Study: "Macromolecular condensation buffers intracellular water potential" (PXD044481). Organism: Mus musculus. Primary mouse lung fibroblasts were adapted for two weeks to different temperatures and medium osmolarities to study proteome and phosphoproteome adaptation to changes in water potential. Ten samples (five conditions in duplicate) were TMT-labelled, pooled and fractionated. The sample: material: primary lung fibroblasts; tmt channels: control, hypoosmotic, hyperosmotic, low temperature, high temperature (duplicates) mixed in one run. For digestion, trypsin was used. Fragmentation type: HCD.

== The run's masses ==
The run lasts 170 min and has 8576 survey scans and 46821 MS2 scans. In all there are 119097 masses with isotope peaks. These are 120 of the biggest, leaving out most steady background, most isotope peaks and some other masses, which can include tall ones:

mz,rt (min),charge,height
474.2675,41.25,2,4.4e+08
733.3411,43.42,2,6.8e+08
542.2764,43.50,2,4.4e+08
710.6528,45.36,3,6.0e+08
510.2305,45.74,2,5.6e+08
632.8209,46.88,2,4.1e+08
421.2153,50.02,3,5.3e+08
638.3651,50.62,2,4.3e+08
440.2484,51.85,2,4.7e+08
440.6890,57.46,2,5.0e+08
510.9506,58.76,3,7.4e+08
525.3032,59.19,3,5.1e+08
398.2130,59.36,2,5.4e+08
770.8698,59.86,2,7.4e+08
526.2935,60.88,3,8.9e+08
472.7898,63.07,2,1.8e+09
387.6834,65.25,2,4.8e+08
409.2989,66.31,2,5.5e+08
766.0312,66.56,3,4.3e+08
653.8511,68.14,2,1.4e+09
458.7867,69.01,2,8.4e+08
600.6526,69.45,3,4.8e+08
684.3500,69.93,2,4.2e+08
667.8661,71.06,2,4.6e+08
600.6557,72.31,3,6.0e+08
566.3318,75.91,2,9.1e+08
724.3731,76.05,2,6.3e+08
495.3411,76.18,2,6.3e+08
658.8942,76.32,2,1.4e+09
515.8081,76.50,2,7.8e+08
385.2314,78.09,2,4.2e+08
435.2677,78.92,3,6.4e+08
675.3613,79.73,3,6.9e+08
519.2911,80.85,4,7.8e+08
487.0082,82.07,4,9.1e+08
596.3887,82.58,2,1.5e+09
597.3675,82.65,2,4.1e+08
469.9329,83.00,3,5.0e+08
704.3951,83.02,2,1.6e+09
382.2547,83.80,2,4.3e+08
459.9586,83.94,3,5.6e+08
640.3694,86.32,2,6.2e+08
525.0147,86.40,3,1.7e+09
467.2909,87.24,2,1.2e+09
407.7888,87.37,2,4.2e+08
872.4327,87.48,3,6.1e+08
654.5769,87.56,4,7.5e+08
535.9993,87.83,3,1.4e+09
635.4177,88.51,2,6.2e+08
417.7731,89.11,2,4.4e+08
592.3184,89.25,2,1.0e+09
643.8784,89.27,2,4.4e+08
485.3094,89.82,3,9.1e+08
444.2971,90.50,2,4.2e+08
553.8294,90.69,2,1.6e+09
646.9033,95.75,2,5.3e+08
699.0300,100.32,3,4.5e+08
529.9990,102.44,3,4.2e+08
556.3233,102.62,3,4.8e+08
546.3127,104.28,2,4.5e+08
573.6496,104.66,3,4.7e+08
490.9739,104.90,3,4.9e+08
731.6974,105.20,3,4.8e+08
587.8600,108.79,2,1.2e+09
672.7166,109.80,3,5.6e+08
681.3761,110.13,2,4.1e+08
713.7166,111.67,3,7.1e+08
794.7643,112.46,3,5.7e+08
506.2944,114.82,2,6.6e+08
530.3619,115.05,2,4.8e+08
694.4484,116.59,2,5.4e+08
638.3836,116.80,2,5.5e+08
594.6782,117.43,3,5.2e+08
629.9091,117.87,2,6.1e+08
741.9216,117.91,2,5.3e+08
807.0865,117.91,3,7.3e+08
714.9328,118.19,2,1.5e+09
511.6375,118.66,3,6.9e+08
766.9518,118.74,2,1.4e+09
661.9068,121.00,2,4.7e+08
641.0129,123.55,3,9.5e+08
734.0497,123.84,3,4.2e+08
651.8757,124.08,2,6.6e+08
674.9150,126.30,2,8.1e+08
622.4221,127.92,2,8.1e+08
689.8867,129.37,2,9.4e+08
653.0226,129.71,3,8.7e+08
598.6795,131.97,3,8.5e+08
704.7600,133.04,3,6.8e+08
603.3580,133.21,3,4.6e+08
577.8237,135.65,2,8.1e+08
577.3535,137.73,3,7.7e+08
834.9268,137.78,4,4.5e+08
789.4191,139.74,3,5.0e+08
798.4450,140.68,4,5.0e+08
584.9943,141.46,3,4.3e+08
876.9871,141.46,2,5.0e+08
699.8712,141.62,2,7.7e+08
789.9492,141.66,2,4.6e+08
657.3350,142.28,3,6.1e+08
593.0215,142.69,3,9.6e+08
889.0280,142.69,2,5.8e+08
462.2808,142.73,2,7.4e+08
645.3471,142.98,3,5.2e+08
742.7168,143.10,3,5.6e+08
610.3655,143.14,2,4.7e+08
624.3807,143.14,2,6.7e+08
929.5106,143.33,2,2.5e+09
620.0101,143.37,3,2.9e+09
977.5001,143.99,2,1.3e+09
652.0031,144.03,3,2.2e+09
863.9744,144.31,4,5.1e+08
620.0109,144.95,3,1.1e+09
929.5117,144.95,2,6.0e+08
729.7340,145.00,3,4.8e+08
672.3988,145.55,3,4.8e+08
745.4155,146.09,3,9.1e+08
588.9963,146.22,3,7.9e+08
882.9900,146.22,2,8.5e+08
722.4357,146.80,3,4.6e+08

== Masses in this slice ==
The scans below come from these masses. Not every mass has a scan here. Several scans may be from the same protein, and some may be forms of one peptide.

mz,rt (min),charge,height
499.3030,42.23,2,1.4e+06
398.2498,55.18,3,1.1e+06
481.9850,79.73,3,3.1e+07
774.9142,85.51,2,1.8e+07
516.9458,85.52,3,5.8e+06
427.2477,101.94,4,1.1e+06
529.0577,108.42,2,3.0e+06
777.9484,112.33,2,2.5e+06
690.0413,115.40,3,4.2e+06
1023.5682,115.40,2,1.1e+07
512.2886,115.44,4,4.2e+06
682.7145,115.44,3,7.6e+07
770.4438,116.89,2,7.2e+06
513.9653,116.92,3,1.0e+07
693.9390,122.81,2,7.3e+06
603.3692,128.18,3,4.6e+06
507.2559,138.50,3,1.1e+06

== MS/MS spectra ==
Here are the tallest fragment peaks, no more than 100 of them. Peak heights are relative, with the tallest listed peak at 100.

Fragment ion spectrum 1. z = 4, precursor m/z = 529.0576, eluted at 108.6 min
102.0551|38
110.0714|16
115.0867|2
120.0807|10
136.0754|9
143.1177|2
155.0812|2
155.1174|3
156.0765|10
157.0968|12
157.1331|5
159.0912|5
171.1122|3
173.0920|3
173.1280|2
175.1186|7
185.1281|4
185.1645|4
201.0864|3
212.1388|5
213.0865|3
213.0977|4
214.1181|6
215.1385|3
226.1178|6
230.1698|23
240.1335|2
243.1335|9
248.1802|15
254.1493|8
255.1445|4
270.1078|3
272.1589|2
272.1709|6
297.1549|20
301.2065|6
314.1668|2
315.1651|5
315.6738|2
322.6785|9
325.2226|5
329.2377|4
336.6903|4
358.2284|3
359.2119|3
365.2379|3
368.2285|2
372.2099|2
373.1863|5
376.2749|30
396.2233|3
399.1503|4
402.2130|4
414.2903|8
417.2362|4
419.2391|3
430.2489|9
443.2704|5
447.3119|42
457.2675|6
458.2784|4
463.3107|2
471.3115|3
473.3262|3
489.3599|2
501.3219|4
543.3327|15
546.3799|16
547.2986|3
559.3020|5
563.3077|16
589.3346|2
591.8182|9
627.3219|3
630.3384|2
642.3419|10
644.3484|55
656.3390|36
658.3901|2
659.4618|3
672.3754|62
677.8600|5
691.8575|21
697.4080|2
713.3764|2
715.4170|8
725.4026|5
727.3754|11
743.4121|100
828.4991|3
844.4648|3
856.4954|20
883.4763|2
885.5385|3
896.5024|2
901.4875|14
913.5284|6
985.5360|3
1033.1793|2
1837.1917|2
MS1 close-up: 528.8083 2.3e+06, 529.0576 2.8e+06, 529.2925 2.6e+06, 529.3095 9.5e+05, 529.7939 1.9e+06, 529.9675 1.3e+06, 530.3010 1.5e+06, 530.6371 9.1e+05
Rank 1: [TMT6plex]-ERDLGIPDGEAALVAK[TMT6plex] with an M+1 precursor
Match probability: 98%
Next best: n/a
Peaks accounted for:
447.3119	y(2)
102.0551	immonium E
656.3390	b(10) 2+
376.2749	y(1)
230.1698	intact tag
691.8575	b(11) 2+
546.3799	y(3)
563.3077	b(8) 2+
727.3754	b(12) 2+
591.8182	b(9) 2+
913.5284	b(6)
457.2675	b(6) 2+
399.1503	internal PDGE
659.4618	y(4)
359.2119	b(1)
885.5385	a(6)
270.1078	internal PDG
896.5024	b(6)-NH3
630.3384	b(3)
315.6738	b(3) 2+

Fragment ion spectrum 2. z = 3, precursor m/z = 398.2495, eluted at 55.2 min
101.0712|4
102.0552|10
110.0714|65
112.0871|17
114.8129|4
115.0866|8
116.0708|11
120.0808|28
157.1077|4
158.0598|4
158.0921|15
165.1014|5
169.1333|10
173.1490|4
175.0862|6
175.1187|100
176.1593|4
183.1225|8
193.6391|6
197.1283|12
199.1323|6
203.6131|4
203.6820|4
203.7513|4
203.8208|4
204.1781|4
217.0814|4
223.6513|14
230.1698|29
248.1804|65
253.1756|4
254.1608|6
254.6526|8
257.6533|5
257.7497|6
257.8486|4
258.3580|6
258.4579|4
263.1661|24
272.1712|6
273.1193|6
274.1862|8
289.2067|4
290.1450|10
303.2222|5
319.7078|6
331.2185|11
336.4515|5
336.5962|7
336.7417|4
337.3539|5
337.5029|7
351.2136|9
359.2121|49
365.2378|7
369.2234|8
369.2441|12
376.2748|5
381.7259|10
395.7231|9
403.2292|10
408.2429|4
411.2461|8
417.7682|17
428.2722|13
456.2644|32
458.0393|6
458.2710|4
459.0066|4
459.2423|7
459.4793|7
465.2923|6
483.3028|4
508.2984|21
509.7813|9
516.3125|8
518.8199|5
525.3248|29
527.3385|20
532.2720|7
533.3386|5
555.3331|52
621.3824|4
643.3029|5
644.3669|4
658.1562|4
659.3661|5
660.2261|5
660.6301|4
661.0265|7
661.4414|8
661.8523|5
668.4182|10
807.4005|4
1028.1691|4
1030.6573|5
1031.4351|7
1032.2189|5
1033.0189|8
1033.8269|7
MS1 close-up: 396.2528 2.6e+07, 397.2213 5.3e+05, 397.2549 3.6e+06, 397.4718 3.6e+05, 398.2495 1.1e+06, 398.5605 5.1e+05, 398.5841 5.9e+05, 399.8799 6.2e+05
Rank 1: [TMT6plex]-EPVLPPRR
Match probability: 99%
Next best: n/a
Peaks accounted for:
175.1187	y(1)
555.3331	b(3)
359.2121	b(1)
456.2644	b(2)
230.1698	intact tag
525.3248	y(4)
263.1661	y(4) 2+
508.2984	y(4)-NH3
527.3385	a(3)
112.0871	immonium R-NH3
417.7682	y(7) 2+
158.0921	y(1)-NH3
428.2722	y(3)
369.2441	y(6) 2+
331.2185	y(2)
668.4182	b(4)
102.0552	immonium E
351.2136	internal PPR
254.6526	y(4)-NH3 2+
411.2461	y(3)-NH3
319.7078	y(5) 2+
621.3824	y(5)-NH3
157.1077	y(1)-H2O

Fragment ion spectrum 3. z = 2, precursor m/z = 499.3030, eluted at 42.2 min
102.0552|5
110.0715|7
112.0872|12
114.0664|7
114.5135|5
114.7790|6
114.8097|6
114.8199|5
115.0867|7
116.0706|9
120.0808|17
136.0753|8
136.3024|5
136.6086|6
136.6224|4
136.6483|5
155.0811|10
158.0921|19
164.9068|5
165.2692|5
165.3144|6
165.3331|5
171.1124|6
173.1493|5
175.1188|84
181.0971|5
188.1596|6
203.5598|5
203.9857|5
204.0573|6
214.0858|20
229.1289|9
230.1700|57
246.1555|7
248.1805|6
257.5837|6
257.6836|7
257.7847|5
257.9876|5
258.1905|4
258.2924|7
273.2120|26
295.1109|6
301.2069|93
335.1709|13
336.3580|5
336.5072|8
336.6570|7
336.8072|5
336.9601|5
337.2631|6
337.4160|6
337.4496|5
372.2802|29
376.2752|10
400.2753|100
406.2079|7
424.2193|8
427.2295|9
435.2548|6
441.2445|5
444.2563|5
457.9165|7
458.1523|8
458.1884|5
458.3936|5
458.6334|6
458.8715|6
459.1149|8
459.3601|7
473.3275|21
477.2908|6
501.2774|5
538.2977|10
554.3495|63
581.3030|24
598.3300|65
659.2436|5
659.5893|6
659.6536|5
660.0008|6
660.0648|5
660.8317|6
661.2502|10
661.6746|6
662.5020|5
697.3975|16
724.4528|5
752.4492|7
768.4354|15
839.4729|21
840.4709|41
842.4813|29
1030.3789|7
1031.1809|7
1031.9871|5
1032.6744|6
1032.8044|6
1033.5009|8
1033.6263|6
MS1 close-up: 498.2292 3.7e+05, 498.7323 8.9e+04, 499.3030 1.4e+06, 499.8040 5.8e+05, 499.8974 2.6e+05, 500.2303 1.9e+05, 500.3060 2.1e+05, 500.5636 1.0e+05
Rank 1: [TMT6plex]-AVPGPTAR
Match probability: 99%
Next best: n/a
Peaks accounted for:
400.2753	b(2)
301.2069	b(1)
175.1188	y(1)
598.3300	y(6)
554.3495	b(4)
230.1700	intact tag
372.2802	a(2)
273.2120	a(1)
581.3030	y(6)-NH3
158.0921	y(1)-NH3
697.3975	y(7)
112.0872	immonium R-NH3
155.0811	internal PG
427.2295	y(4)-NH3
229.1289	y(2)-NH3
424.2193	internal PGPTA
752.4492	b(6)
246.1555	y(2)
724.4528	a(6)
501.2774	y(5)
444.2563	y(4)

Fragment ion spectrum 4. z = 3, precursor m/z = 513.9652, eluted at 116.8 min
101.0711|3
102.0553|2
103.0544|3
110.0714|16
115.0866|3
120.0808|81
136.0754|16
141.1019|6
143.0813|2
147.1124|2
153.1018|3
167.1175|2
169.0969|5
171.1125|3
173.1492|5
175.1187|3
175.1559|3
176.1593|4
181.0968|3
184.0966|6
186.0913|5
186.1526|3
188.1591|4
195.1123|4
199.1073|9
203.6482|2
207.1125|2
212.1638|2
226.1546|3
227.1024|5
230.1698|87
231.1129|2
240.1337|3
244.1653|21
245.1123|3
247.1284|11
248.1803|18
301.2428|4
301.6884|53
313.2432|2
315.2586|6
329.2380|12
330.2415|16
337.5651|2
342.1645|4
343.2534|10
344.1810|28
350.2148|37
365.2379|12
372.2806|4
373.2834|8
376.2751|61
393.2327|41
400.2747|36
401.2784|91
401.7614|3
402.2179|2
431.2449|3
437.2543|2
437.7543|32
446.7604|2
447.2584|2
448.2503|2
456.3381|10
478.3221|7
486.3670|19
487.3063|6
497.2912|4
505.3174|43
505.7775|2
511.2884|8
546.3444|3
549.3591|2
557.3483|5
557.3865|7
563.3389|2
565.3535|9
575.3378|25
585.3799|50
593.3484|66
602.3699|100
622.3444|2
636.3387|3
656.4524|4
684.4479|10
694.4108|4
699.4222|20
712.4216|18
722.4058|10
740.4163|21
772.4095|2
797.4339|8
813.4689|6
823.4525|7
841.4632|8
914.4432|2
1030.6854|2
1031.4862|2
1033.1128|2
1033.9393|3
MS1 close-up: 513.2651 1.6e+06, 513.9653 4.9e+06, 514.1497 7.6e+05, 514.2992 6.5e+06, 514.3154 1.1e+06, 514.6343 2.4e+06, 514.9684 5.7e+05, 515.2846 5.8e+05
Rank 1: [TMT6plex]-YLSFTPPEK[TMT6plex]
Match probability: 99%
Next best: n/a
Peaks accounted for:
602.3699	y(3)
230.1698	intact tag
120.0808	immonium F
593.3484	b(3)
376.2751	y(1)
301.6884	y(3) 2+
505.3174	y(2)
393.2327	b(1)
350.2148	y(4) 2+
575.3378	b(3)-H2O
740.4163	b(4)
699.4222	y(4)
712.4216	a(4)
136.0754	immonium Y
365.2379	a(1)
722.4058	b(4)-H2O
565.3535	a(3)
199.1073	internal TP
841.4632	b(5)
478.3221	a(2)
823.4525	b(5)-H2O
813.4689	a(5)
487.3063	y(2)-H2O
227.1024	internal PE
195.1123	internal PP
181.0968	internal TP-H2O
171.1125	internal TP-CO
102.0553	immonium E
167.1175	internal PP-CO

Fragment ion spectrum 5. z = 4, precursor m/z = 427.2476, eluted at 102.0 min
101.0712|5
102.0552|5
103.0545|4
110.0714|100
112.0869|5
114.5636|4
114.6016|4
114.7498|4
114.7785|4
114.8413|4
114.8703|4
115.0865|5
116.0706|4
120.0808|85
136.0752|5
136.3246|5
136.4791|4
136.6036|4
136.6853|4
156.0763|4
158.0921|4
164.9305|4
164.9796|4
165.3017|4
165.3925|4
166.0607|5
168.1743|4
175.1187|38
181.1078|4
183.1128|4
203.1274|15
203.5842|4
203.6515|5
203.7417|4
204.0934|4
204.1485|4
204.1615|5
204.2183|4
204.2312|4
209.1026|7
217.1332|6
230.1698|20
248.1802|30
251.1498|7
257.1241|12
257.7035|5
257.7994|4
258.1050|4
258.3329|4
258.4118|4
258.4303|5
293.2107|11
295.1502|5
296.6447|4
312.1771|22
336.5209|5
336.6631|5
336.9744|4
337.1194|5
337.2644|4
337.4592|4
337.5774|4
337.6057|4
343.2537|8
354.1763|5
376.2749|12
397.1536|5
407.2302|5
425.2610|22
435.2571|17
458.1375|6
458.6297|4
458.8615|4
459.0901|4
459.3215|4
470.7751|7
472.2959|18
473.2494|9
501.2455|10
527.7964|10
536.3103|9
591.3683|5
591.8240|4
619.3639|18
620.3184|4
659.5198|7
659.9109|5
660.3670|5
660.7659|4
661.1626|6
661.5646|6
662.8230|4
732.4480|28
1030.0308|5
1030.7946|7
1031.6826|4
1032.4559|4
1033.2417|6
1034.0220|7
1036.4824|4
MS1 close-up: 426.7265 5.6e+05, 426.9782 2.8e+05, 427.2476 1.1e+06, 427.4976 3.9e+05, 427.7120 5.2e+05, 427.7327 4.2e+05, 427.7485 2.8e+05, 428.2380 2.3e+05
Rank 1: [TMT6plex]-LEFLHANQVIHR
Match probability: 99%
Next best: n/a
Peaks accounted for:
110.0714	immonium H
120.0808	immonium F
175.1187	y(1)
732.4480	b(4)
312.1771	y(2)
425.2610	y(3)
230.1698	intact tag
472.2959	b(2)
619.3639	b(3)
435.2571	b(5) 2+
527.7964	b(7) 2+
343.2537	b(1)
251.1498	internal LH
209.1026	internal HA
470.7751	b(6) 2+
102.0552	immonium E
295.1502	y(2)-NH3
101.0712	immonium Q
591.3683	a(3)
112.0869	immonium R-NH3
158.0921	y(1)-NH3
181.1078	internal HA-CO
591.8240	b(8) 2+

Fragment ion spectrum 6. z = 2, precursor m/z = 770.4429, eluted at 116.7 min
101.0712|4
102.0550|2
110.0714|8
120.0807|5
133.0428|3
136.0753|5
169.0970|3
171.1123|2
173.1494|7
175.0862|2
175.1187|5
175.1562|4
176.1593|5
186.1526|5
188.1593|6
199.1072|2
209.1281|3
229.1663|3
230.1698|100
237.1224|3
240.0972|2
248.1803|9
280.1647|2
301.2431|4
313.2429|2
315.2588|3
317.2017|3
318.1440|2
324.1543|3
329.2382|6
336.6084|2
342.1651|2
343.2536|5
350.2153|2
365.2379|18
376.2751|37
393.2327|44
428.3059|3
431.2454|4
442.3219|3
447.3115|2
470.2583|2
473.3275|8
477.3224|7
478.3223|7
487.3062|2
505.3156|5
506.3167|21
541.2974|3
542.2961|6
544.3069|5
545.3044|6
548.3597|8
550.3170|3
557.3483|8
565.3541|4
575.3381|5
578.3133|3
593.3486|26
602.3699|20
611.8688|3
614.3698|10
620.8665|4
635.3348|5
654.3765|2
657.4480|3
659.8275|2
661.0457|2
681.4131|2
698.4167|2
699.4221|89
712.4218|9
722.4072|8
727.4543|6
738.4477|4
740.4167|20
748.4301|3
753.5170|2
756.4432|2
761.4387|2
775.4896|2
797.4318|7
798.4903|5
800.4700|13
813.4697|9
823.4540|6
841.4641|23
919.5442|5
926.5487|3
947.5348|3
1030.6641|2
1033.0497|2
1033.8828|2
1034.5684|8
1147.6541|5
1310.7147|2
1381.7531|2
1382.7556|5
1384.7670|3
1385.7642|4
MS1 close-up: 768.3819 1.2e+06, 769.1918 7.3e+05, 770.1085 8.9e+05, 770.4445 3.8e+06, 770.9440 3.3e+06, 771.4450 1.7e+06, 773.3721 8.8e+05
The same neutral mass as scan 4, at another charge and at about the same time. Recurring here: that scan's b(3), b(4), b(5), y(1), y(2), y(3), y(4) and y(4) 2+.
Rank 1: [TMT6plex]-YLSFTPPEK[TMT6plex]
Match probability: 99%
Next best: n/a
Peaks accounted for:
230.1698	intact tag
699.4221	y(4)
393.2327	b(1)
376.2751	y(1)
593.3486	b(3)
841.4641	b(5)
506.3167	b(2)
740.4167	b(4)
602.3699	y(3)
365.2379	a(1)
800.4700	y(5)
813.4697	a(5)
712.4218	a(4)
722.4072	b(4)-H2O
1034.5684	y(7)
478.3223	a(2)
823.4540	b(5)-H2O
575.3381	b(3)-H2O
120.0807	immonium F
1147.6541	y(8)
505.3156	y(2)
136.0753	immonium Y
565.3541	a(3)
324.1543	internal PPE
947.5348	y(6)
350.2153	y(4) 2+
171.1123	internal TP-CO
761.4387	precursor-H2O 2+
102.0550	immonium E
487.3062	y(2)-H2O
199.1072	internal TP
681.4131	y(4)-H2O

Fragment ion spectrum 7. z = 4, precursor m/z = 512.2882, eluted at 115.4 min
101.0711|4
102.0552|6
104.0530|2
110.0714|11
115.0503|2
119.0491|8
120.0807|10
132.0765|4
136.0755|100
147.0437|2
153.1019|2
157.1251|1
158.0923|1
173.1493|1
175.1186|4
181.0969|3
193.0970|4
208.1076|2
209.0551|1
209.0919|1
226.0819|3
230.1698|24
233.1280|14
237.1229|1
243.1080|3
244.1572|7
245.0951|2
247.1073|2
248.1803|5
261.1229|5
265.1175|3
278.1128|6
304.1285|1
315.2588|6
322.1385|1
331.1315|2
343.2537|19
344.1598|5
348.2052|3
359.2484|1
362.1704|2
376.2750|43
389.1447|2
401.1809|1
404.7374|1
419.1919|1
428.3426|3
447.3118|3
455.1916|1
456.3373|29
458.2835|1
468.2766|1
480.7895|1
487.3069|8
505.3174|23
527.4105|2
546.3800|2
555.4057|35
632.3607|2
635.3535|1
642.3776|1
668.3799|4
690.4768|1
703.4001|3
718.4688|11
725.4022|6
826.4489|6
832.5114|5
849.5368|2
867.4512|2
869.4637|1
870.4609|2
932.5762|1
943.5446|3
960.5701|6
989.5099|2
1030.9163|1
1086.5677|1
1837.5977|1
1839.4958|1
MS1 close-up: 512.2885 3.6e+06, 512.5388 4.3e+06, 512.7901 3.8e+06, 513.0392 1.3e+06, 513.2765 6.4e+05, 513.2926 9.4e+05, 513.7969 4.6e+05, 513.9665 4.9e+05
Rank 1: [TMT6plex]-IIVYNQPYTGYEK[TMT6plex]
Match probability: 99%
Next best: n/a
Peaks accounted for:
136.0755	immonium Y
376.2750	y(1)
555.4057	b(3)
456.3373	b(2)
230.1698	intact tag
505.3174	y(2)
343.2537	b(1)
233.1280	internal PY-CO
718.4688	b(4)
487.3069	y(2)-H2O
244.1572	y(2)-H2O 2+
102.0552	immonium E
960.5701	b(6)
315.2588	a(1)
725.4022	y(4)
278.1128	internal YN
826.4489	y(5)
344.1598	internal PYT-H2O
832.5114	b(5)
261.1229	internal PY
101.0711	immonium Q
668.3799	y(3)
943.5446	b(6)-NH3
243.1080	internal NQ
265.1175	internal YT
428.3426	a(2)
362.1704	internal PYT
989.5099	y(6)
527.4105	a(3)
247.1073	internal YT-H2O
322.1385	internal YTG
419.1919	internal PYTG
237.1229	internal YT-CO
304.1285	internal YTG-H2O
690.4768	a(4)
359.2484	y(1)-NH3
1086.5677	y(7)
932.5762	a(6)

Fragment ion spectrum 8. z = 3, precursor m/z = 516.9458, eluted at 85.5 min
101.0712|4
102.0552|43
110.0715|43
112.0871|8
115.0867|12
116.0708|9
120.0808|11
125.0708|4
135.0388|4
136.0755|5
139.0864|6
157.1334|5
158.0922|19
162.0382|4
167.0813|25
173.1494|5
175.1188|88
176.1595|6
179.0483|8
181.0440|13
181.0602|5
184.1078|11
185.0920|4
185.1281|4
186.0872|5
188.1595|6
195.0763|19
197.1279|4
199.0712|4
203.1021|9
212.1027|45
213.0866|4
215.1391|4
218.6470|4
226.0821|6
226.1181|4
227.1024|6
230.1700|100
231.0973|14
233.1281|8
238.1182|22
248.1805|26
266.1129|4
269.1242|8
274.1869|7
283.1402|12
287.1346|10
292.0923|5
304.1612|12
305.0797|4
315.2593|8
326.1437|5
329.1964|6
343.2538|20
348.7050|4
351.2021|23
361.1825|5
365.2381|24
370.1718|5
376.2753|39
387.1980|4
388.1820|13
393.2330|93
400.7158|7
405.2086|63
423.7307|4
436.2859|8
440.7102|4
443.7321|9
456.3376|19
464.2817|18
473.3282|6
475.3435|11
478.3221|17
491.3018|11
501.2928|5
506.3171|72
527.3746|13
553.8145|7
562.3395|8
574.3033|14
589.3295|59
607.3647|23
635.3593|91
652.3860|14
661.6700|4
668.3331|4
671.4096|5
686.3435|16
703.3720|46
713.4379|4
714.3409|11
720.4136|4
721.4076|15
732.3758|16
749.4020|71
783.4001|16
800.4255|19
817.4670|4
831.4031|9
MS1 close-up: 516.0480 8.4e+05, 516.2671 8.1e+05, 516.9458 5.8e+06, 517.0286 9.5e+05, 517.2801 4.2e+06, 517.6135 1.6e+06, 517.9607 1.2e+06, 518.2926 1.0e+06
Rank 1: [TMT6plex]-YLENPNALTER
Match probability: 99%
Next best: n/a
Peaks accounted for:
230.1700	intact tag
393.2330	b(1)
635.3593	b(3)
175.1188	y(1)
506.3171	b(2)
749.4020	b(4)
405.2086	y(3)
589.3295	y(5)
703.3720	y(6)
212.1027	internal NP
102.0552	immonium E
365.2381	a(1)
607.3647	a(3)
158.0922	y(1)-NH3
800.4255	y(7)
478.3221	a(2)
732.3758	b(4)-NH3
783.4001	y(7)-NH3
686.3435	y(6)-NH3
721.4076	a(4)
231.0973	internal TE
388.1820	y(3)-NH3
283.1402	internal PNA
304.1612	y(2)
184.1078	internal NP-CO
287.1346	y(2)-NH3
203.1021	internal TE-CO
112.0871	immonium R-NH3
400.7158	y(7) 2+
186.0872	internal NA
157.1334	internal AL-CO
136.0755	immonium Y
326.1437	internal NPN
197.1279	internal LT-H2O
213.0866	internal TE-H2O
215.1391	internal LT
387.1980	y(3)-H2O
185.1281	internal AL

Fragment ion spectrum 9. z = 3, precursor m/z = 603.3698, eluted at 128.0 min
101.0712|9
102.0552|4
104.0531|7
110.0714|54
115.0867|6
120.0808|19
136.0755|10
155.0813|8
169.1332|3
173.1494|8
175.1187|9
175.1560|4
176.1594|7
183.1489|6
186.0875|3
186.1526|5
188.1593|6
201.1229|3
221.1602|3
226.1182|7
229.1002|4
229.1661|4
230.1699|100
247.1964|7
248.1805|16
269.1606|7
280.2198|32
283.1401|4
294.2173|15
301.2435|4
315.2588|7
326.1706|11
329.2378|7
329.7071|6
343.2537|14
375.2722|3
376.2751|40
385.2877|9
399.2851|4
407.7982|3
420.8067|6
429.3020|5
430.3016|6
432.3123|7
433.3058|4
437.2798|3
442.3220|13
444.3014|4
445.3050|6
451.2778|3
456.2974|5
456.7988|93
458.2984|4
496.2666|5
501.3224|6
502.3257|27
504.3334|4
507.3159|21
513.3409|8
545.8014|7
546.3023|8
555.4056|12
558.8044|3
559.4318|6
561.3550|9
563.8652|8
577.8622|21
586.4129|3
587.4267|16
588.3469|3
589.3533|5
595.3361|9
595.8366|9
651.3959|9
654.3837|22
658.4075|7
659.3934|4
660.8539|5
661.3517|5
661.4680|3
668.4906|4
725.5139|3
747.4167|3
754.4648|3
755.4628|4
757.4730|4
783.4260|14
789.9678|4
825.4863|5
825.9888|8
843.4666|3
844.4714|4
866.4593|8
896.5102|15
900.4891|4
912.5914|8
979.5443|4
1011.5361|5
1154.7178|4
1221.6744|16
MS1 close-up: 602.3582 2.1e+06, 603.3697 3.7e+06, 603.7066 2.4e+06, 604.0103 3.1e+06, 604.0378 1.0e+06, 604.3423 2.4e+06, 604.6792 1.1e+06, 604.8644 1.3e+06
Rank 1: [TMT6plex]-K[TMT6plex]PLDIEFMK[TMT6plex]
Match probability: 99%
Next best: n/a
Peaks accounted for:
230.1699	intact tag
456.7988	b(4) 2+
376.2751	y(1)
654.3837	y(3)
577.8622	b(6) 2+
507.3159	y(2)
120.0808	immonium F
1221.6744	y(8)
587.4267	b(1)
294.2173	b(1) 2+
896.5102	y(5)
783.4260	y(4)
326.1706	internal PLD
651.3959	b(7) 2+
912.5914	b(4)
513.3409	b(5) 2+
104.0531	immonium M
559.4318	a(1)
1011.5361	y(6)
399.2851	b(3) 2+
102.0552	immonium E
504.3334	b(5)-H2O 2+
1154.7178	b(6)

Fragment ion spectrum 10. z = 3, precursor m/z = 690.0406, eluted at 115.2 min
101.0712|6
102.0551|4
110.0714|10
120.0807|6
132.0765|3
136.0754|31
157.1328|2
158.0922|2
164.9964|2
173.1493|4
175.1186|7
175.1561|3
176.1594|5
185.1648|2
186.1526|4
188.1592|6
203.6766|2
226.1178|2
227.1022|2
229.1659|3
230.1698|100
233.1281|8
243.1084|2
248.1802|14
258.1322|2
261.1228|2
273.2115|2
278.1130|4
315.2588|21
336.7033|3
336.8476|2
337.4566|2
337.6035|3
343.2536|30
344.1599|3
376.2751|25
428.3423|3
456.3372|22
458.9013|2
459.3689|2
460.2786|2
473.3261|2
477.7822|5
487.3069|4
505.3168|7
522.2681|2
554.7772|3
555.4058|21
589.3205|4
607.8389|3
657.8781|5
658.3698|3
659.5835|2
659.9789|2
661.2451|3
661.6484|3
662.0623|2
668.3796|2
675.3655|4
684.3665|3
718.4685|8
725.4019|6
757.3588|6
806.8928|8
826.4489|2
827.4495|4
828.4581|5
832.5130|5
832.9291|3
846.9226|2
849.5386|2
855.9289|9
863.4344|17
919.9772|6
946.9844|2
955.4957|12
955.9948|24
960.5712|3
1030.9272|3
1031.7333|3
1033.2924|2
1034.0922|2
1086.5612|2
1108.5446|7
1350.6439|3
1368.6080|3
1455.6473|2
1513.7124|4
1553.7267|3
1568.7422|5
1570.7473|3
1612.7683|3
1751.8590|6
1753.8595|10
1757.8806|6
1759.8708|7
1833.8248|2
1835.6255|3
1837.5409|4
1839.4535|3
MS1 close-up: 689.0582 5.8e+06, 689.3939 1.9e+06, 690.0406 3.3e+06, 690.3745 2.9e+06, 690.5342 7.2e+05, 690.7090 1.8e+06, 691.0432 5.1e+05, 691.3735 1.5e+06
Rank 1: unidentified

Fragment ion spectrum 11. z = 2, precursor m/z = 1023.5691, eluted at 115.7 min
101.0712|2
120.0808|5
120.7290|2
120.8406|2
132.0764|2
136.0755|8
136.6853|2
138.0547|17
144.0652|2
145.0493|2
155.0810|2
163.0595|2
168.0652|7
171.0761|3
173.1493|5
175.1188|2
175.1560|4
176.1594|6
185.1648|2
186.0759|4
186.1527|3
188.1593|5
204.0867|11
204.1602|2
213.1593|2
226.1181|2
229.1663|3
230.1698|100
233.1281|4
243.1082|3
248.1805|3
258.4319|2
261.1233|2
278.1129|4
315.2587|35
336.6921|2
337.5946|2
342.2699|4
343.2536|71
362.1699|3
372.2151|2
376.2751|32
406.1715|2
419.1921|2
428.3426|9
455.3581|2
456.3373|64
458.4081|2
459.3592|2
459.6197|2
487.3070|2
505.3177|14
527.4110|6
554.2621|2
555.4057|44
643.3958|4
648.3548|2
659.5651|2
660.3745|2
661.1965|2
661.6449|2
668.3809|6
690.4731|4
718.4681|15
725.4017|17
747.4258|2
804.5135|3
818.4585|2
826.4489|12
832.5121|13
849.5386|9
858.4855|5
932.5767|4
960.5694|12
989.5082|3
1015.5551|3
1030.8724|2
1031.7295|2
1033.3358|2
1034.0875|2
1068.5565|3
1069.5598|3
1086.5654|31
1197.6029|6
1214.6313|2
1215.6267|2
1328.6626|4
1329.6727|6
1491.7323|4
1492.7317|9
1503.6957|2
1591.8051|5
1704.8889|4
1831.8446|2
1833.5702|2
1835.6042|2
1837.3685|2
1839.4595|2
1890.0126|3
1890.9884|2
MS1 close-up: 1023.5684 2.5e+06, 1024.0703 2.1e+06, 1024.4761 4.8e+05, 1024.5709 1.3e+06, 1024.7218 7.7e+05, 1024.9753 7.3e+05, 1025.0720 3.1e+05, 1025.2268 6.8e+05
Same neutral mass as scan 7, at another charge and at about the same time. Recurring here: that scan's b(6), y(1), y(2), y(3), y(4), y(5), y(6) and y(7).
Rank 1: [TMT6plex]-IIVYNQPYTGYEK[TMT6plex]
Match probability: 99%
Next best: n/a
Peaks accounted for:
230.1698	intact tag
343.2536	b(1)
456.3373	b(2)
555.4057	b(3)
315.2587	a(1)
376.2751	y(1)
1086.5654	y(7)
725.4017	y(4)
718.4681	b(4)
505.3177	y(2)
832.5121	b(5)
826.4489	y(5)
960.5694	b(6)
428.3426	a(2)
136.0755	immonium Y
668.3809	y(3)
527.4110	a(3)
1197.6029	y(8)-NH3
1329.6727	y(9) 13C
932.5767	a(6)
690.4731	a(4)
1328.6626	y(9)
278.1129	internal YN
1491.7323	y(10)
233.1281	internal PY-CO
804.5135	a(5)
989.5082	y(6)
1069.5598	y(7)-H2O 13C
1068.5565	y(7)-H2O
243.1082	internal NQ
362.1699	internal PYT
1215.6267	y(8) 13C
101.0712	immonium Q
261.1233	internal PY
406.1715	internal YNQ
1214.6313	y(8)
185.1648	internal IV-CO
487.3070	y(2)-H2O
226.1181	internal QP
213.1593	internal IV
419.1921	internal PYTG

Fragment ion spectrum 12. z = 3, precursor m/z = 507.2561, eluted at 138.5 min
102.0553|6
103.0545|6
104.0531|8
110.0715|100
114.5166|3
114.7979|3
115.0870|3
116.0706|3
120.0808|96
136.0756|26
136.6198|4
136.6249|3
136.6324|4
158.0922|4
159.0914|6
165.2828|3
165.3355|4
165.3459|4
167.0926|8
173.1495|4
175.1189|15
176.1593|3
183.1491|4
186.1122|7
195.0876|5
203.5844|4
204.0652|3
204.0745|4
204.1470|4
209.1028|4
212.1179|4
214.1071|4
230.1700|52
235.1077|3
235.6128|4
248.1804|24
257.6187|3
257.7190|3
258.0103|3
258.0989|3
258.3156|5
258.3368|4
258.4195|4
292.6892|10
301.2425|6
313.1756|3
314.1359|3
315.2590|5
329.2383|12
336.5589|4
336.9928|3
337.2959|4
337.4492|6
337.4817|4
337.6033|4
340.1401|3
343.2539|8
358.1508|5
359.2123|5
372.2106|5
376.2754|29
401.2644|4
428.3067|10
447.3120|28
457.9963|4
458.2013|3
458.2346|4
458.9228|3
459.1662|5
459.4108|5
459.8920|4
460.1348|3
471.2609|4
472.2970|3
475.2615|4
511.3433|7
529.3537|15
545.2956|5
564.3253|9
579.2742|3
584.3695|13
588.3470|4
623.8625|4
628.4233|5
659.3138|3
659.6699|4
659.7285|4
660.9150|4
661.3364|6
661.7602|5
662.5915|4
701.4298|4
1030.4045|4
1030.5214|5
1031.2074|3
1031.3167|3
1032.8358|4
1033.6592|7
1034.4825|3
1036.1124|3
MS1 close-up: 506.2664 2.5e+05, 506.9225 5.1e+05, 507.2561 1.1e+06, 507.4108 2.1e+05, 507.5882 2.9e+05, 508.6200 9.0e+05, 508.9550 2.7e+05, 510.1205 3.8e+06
Rank 1: unassigned

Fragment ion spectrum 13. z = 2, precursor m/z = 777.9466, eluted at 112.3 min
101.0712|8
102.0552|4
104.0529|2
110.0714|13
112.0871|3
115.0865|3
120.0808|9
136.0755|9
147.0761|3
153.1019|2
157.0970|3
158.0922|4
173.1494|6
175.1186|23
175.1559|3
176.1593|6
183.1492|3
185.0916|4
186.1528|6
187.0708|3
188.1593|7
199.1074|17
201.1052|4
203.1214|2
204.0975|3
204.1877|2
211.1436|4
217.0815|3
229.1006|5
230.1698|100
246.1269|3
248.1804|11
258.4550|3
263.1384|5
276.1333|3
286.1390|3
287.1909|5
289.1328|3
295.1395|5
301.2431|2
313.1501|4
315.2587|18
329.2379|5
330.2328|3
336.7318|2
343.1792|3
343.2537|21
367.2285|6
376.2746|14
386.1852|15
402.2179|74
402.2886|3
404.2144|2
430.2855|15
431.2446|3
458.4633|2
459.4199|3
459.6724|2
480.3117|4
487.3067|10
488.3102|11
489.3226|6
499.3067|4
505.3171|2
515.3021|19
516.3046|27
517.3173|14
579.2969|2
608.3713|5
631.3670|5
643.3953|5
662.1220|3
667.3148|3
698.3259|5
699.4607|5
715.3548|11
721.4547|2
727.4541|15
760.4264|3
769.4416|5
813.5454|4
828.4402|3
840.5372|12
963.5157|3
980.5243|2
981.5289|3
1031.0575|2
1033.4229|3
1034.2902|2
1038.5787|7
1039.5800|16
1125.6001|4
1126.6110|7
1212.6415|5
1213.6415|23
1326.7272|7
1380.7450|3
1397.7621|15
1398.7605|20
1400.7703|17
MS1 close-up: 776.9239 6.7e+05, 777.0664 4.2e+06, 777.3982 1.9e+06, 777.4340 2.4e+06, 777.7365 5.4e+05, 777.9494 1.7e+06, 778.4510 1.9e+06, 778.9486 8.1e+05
Rank 1: [TMT6plex]-LSSPLLPSQPMR
Match probability: 99%
Next best: n/a
Peaks accounted for:
230.1698	intact tag
175.1186	y(1)
343.2537	b(1)
315.2587	a(1)
727.4541	b(5)
386.1852	y(3)-NH3
430.2855	b(2)
517.3173	b(3)
840.5372	b(6)
715.3548	y(6)
101.0712	immonium Q
1038.5787	y(9)
489.3226	a(3)
1212.6415	y(11)
699.4607	a(5)
295.1395	internal PSQ-H2O
698.3259	y(6)-NH3
313.1501	internal PSQ
158.0922	y(1)-NH3
499.3067	b(3)-H2O
1125.6001	y(10)
112.0871	immonium R-NH3
289.1328	y(2)-NH3
402.2886	a(2)
828.4402	y(7)
104.0529	immonium M

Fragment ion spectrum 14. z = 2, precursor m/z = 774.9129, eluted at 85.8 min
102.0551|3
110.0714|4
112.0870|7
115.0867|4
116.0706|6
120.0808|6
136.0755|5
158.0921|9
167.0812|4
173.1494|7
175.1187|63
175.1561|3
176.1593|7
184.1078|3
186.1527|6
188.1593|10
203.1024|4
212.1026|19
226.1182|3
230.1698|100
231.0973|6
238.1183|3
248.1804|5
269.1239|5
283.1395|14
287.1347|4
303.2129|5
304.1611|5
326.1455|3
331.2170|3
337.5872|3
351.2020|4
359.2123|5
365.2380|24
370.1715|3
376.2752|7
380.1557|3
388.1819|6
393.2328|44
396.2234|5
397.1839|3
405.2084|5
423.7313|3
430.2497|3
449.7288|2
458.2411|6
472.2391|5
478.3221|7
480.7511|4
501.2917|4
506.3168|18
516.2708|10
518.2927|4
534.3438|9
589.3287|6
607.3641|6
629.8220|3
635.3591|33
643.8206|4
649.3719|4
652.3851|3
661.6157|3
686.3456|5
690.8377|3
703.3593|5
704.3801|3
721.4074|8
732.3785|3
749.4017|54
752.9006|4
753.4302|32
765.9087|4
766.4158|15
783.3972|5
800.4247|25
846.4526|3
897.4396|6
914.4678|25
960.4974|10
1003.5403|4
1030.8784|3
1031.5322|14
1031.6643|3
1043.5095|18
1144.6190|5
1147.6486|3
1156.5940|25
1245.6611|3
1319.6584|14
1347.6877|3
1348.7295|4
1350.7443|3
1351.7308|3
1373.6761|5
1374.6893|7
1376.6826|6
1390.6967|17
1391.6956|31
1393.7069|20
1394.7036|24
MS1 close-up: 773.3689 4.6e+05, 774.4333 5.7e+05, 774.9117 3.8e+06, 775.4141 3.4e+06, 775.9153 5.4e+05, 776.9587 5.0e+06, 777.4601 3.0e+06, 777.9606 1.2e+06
Same neutral mass as scan 8, at another charge and at about the same time. Shared peaks include that scan's b(2), b(3), b(4), y(1), y(2), y(3), y(5) and y(7).
Rank 1: [TMT6plex]-YLENPNALTER
Match probability: 99%
Next best: n/a
Peaks accounted for:
230.1698	intact tag
175.1187	y(1)
749.4017	b(4)
393.2328	b(1)
635.3591	b(3)
1156.5940	y(10)
800.4247	y(7)
914.4678	y(8)
365.2380	a(1)
212.1026	internal NP
506.3168	b(2)
1043.5095	y(9)
1031.5322	b(7)
283.1395	internal PNA
960.4974	b(6)
158.0921	y(1)-NH3
721.4074	a(4)
112.0870	immonium R-NH3
478.3221	a(2)
231.0973	internal TE
897.4396	y(8)-NH3
388.1819	y(3)-NH3
589.3287	y(5)
607.3641	a(3)
304.1611	y(2)
783.3972	y(7)-NH3
396.2234	internal PNAL
1144.6190	b(8)
686.3456	y(6)-NH3
405.2084	y(3)
136.0755	immonium Y
1003.5403	a(7)
765.9087	precursor-H2O 2+
518.2927	y(4)
203.1024	internal TE-CO
287.1347	y(2)-NH3
846.4526	b(5)
397.1839	internal NPNA
102.0551	immonium E
184.1078	internal NP-CO
326.1455	internal NPN
732.3785	b(4)-NH3
1245.6611	b(9)

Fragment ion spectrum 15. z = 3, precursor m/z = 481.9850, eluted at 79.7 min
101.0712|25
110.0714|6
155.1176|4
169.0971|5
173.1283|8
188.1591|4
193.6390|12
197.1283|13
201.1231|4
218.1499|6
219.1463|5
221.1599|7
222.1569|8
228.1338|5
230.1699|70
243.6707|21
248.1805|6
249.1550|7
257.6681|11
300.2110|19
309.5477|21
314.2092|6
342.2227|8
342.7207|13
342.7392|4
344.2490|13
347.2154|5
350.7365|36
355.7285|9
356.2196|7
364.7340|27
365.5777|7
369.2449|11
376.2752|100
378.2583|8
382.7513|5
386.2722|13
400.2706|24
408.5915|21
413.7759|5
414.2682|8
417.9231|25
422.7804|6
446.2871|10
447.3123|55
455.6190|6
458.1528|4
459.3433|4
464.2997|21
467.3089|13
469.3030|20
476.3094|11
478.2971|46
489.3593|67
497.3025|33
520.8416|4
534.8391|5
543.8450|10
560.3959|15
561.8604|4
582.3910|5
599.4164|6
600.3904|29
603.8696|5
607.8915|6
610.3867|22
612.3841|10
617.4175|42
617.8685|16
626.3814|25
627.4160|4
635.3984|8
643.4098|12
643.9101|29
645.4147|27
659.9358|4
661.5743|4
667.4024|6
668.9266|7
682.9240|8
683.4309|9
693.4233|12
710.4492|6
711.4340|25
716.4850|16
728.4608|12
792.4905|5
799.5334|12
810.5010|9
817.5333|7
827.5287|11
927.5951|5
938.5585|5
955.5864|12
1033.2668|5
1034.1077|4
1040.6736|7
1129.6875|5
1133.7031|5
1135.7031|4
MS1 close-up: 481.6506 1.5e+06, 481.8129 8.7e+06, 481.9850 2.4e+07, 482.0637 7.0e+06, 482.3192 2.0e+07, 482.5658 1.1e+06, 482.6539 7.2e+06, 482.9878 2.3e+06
Rank 1: [TMT6plex]-RQLTVQLK[TMT6plex]
Match probability: 99%
Next best: n/a
Peaks accounted for:
376.2752	y(1)
230.1699	intact tag
489.3593	y(2)
478.2971	b(6) 2+
617.4175	y(3)
497.3025	b(2)-NH3
600.3904	y(3)-NH3
364.7340	b(4) 2+
711.4340	b(4)-NH3
101.0712	immonium Q
610.3867	b(3)-NH3
716.4850	y(4)
386.2722	b(1)
193.6390	b(1) 2+
799.5334	a(5)
955.5864	b(6)
728.4608	b(4)
827.5287	b(5)
257.6681	b(2) 2+
476.3094	precursor-NH3 3+
810.5010	b(5)-NH3
355.7285	b(4)-H2O 2+
414.2682	b(5) 2+
173.1283	internal TV-CO
356.2196	b(4)-NH3 2+
1040.6736	y(7)-H2O
817.5333	y(5)
249.1550	b(2)-NH3 2+
599.4164	a(3)
710.4492	b(4)-H2O
314.2092	b(3) 2+
534.8391	b(7) 2+
938.5585	b(6)-NH3
927.5951	a(6)
228.1338	internal VQ
627.4160	b(3)
201.1231	internal TV
520.8416	y(7)-H2O 2+

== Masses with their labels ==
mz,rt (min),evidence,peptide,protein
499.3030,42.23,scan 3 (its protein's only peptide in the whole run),[TMT6plex]-AVPGPTAR,Abcd4 (rests on one peptide)
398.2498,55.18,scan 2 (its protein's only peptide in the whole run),[TMT6plex]-EPVLPPRR,Ndufb6 (rests on one peptide)
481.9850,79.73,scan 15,[TMT6plex]-RQLTVQLK[TMT6plex],Kank2
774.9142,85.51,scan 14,[TMT6plex]-YLENPNALTER,Kank2
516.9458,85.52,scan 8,[TMT6plex]-YLENPNALTER,Kank2
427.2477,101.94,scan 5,[TMT6plex]-LEFLHANQVIHR,Pak2
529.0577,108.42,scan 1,[TMT6plex]-ERDLGIPDGEAALVAK[TMT6plex] with an M+1 precursor,Kank2
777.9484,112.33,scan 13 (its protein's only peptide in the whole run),[TMT6plex]-LSSPLLPSQPMR,Vsig10 (rests on one peptide)
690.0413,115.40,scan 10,unlabelled,-
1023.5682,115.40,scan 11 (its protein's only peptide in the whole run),[TMT6plex]-IIVYNQPYTGYEK[TMT6plex],Cpq (rests on one peptide)
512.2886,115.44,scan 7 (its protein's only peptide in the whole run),[TMT6plex]-IIVYNQPYTGYEK[TMT6plex],Cpq (rests on one peptide)
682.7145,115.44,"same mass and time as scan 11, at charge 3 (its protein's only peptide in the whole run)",[TMT6plex]-IIVYNQPYTGYEK[TMT6plex],Cpq (rests on one peptide)
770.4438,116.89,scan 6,[TMT6plex]-YLSFTPPEK[TMT6plex],Pak2
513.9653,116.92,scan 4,[TMT6plex]-YLSFTPPEK[TMT6plex],Pak2
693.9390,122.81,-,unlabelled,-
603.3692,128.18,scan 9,[TMT6plex]-K[TMT6plex]PLDIEFMK[TMT6plex],Septin7
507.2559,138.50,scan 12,unlabelled,-

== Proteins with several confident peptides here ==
- Scans 1, 8, 14 and 15: 3 peptides of KN motif and ankyrin repeat domain-containing protein 2 (Kank2, Q8BX02). These scans cover residues 226-233, 275-290 and 596-606 of its 843 residues.
- Scans 4, 5 and 6: 2 peptides of Serine/threonine-protein kinase PAK 2 (Pak2, Q8CIN4). These scans cover residues 139-147 and 356-367 of its 524 residues.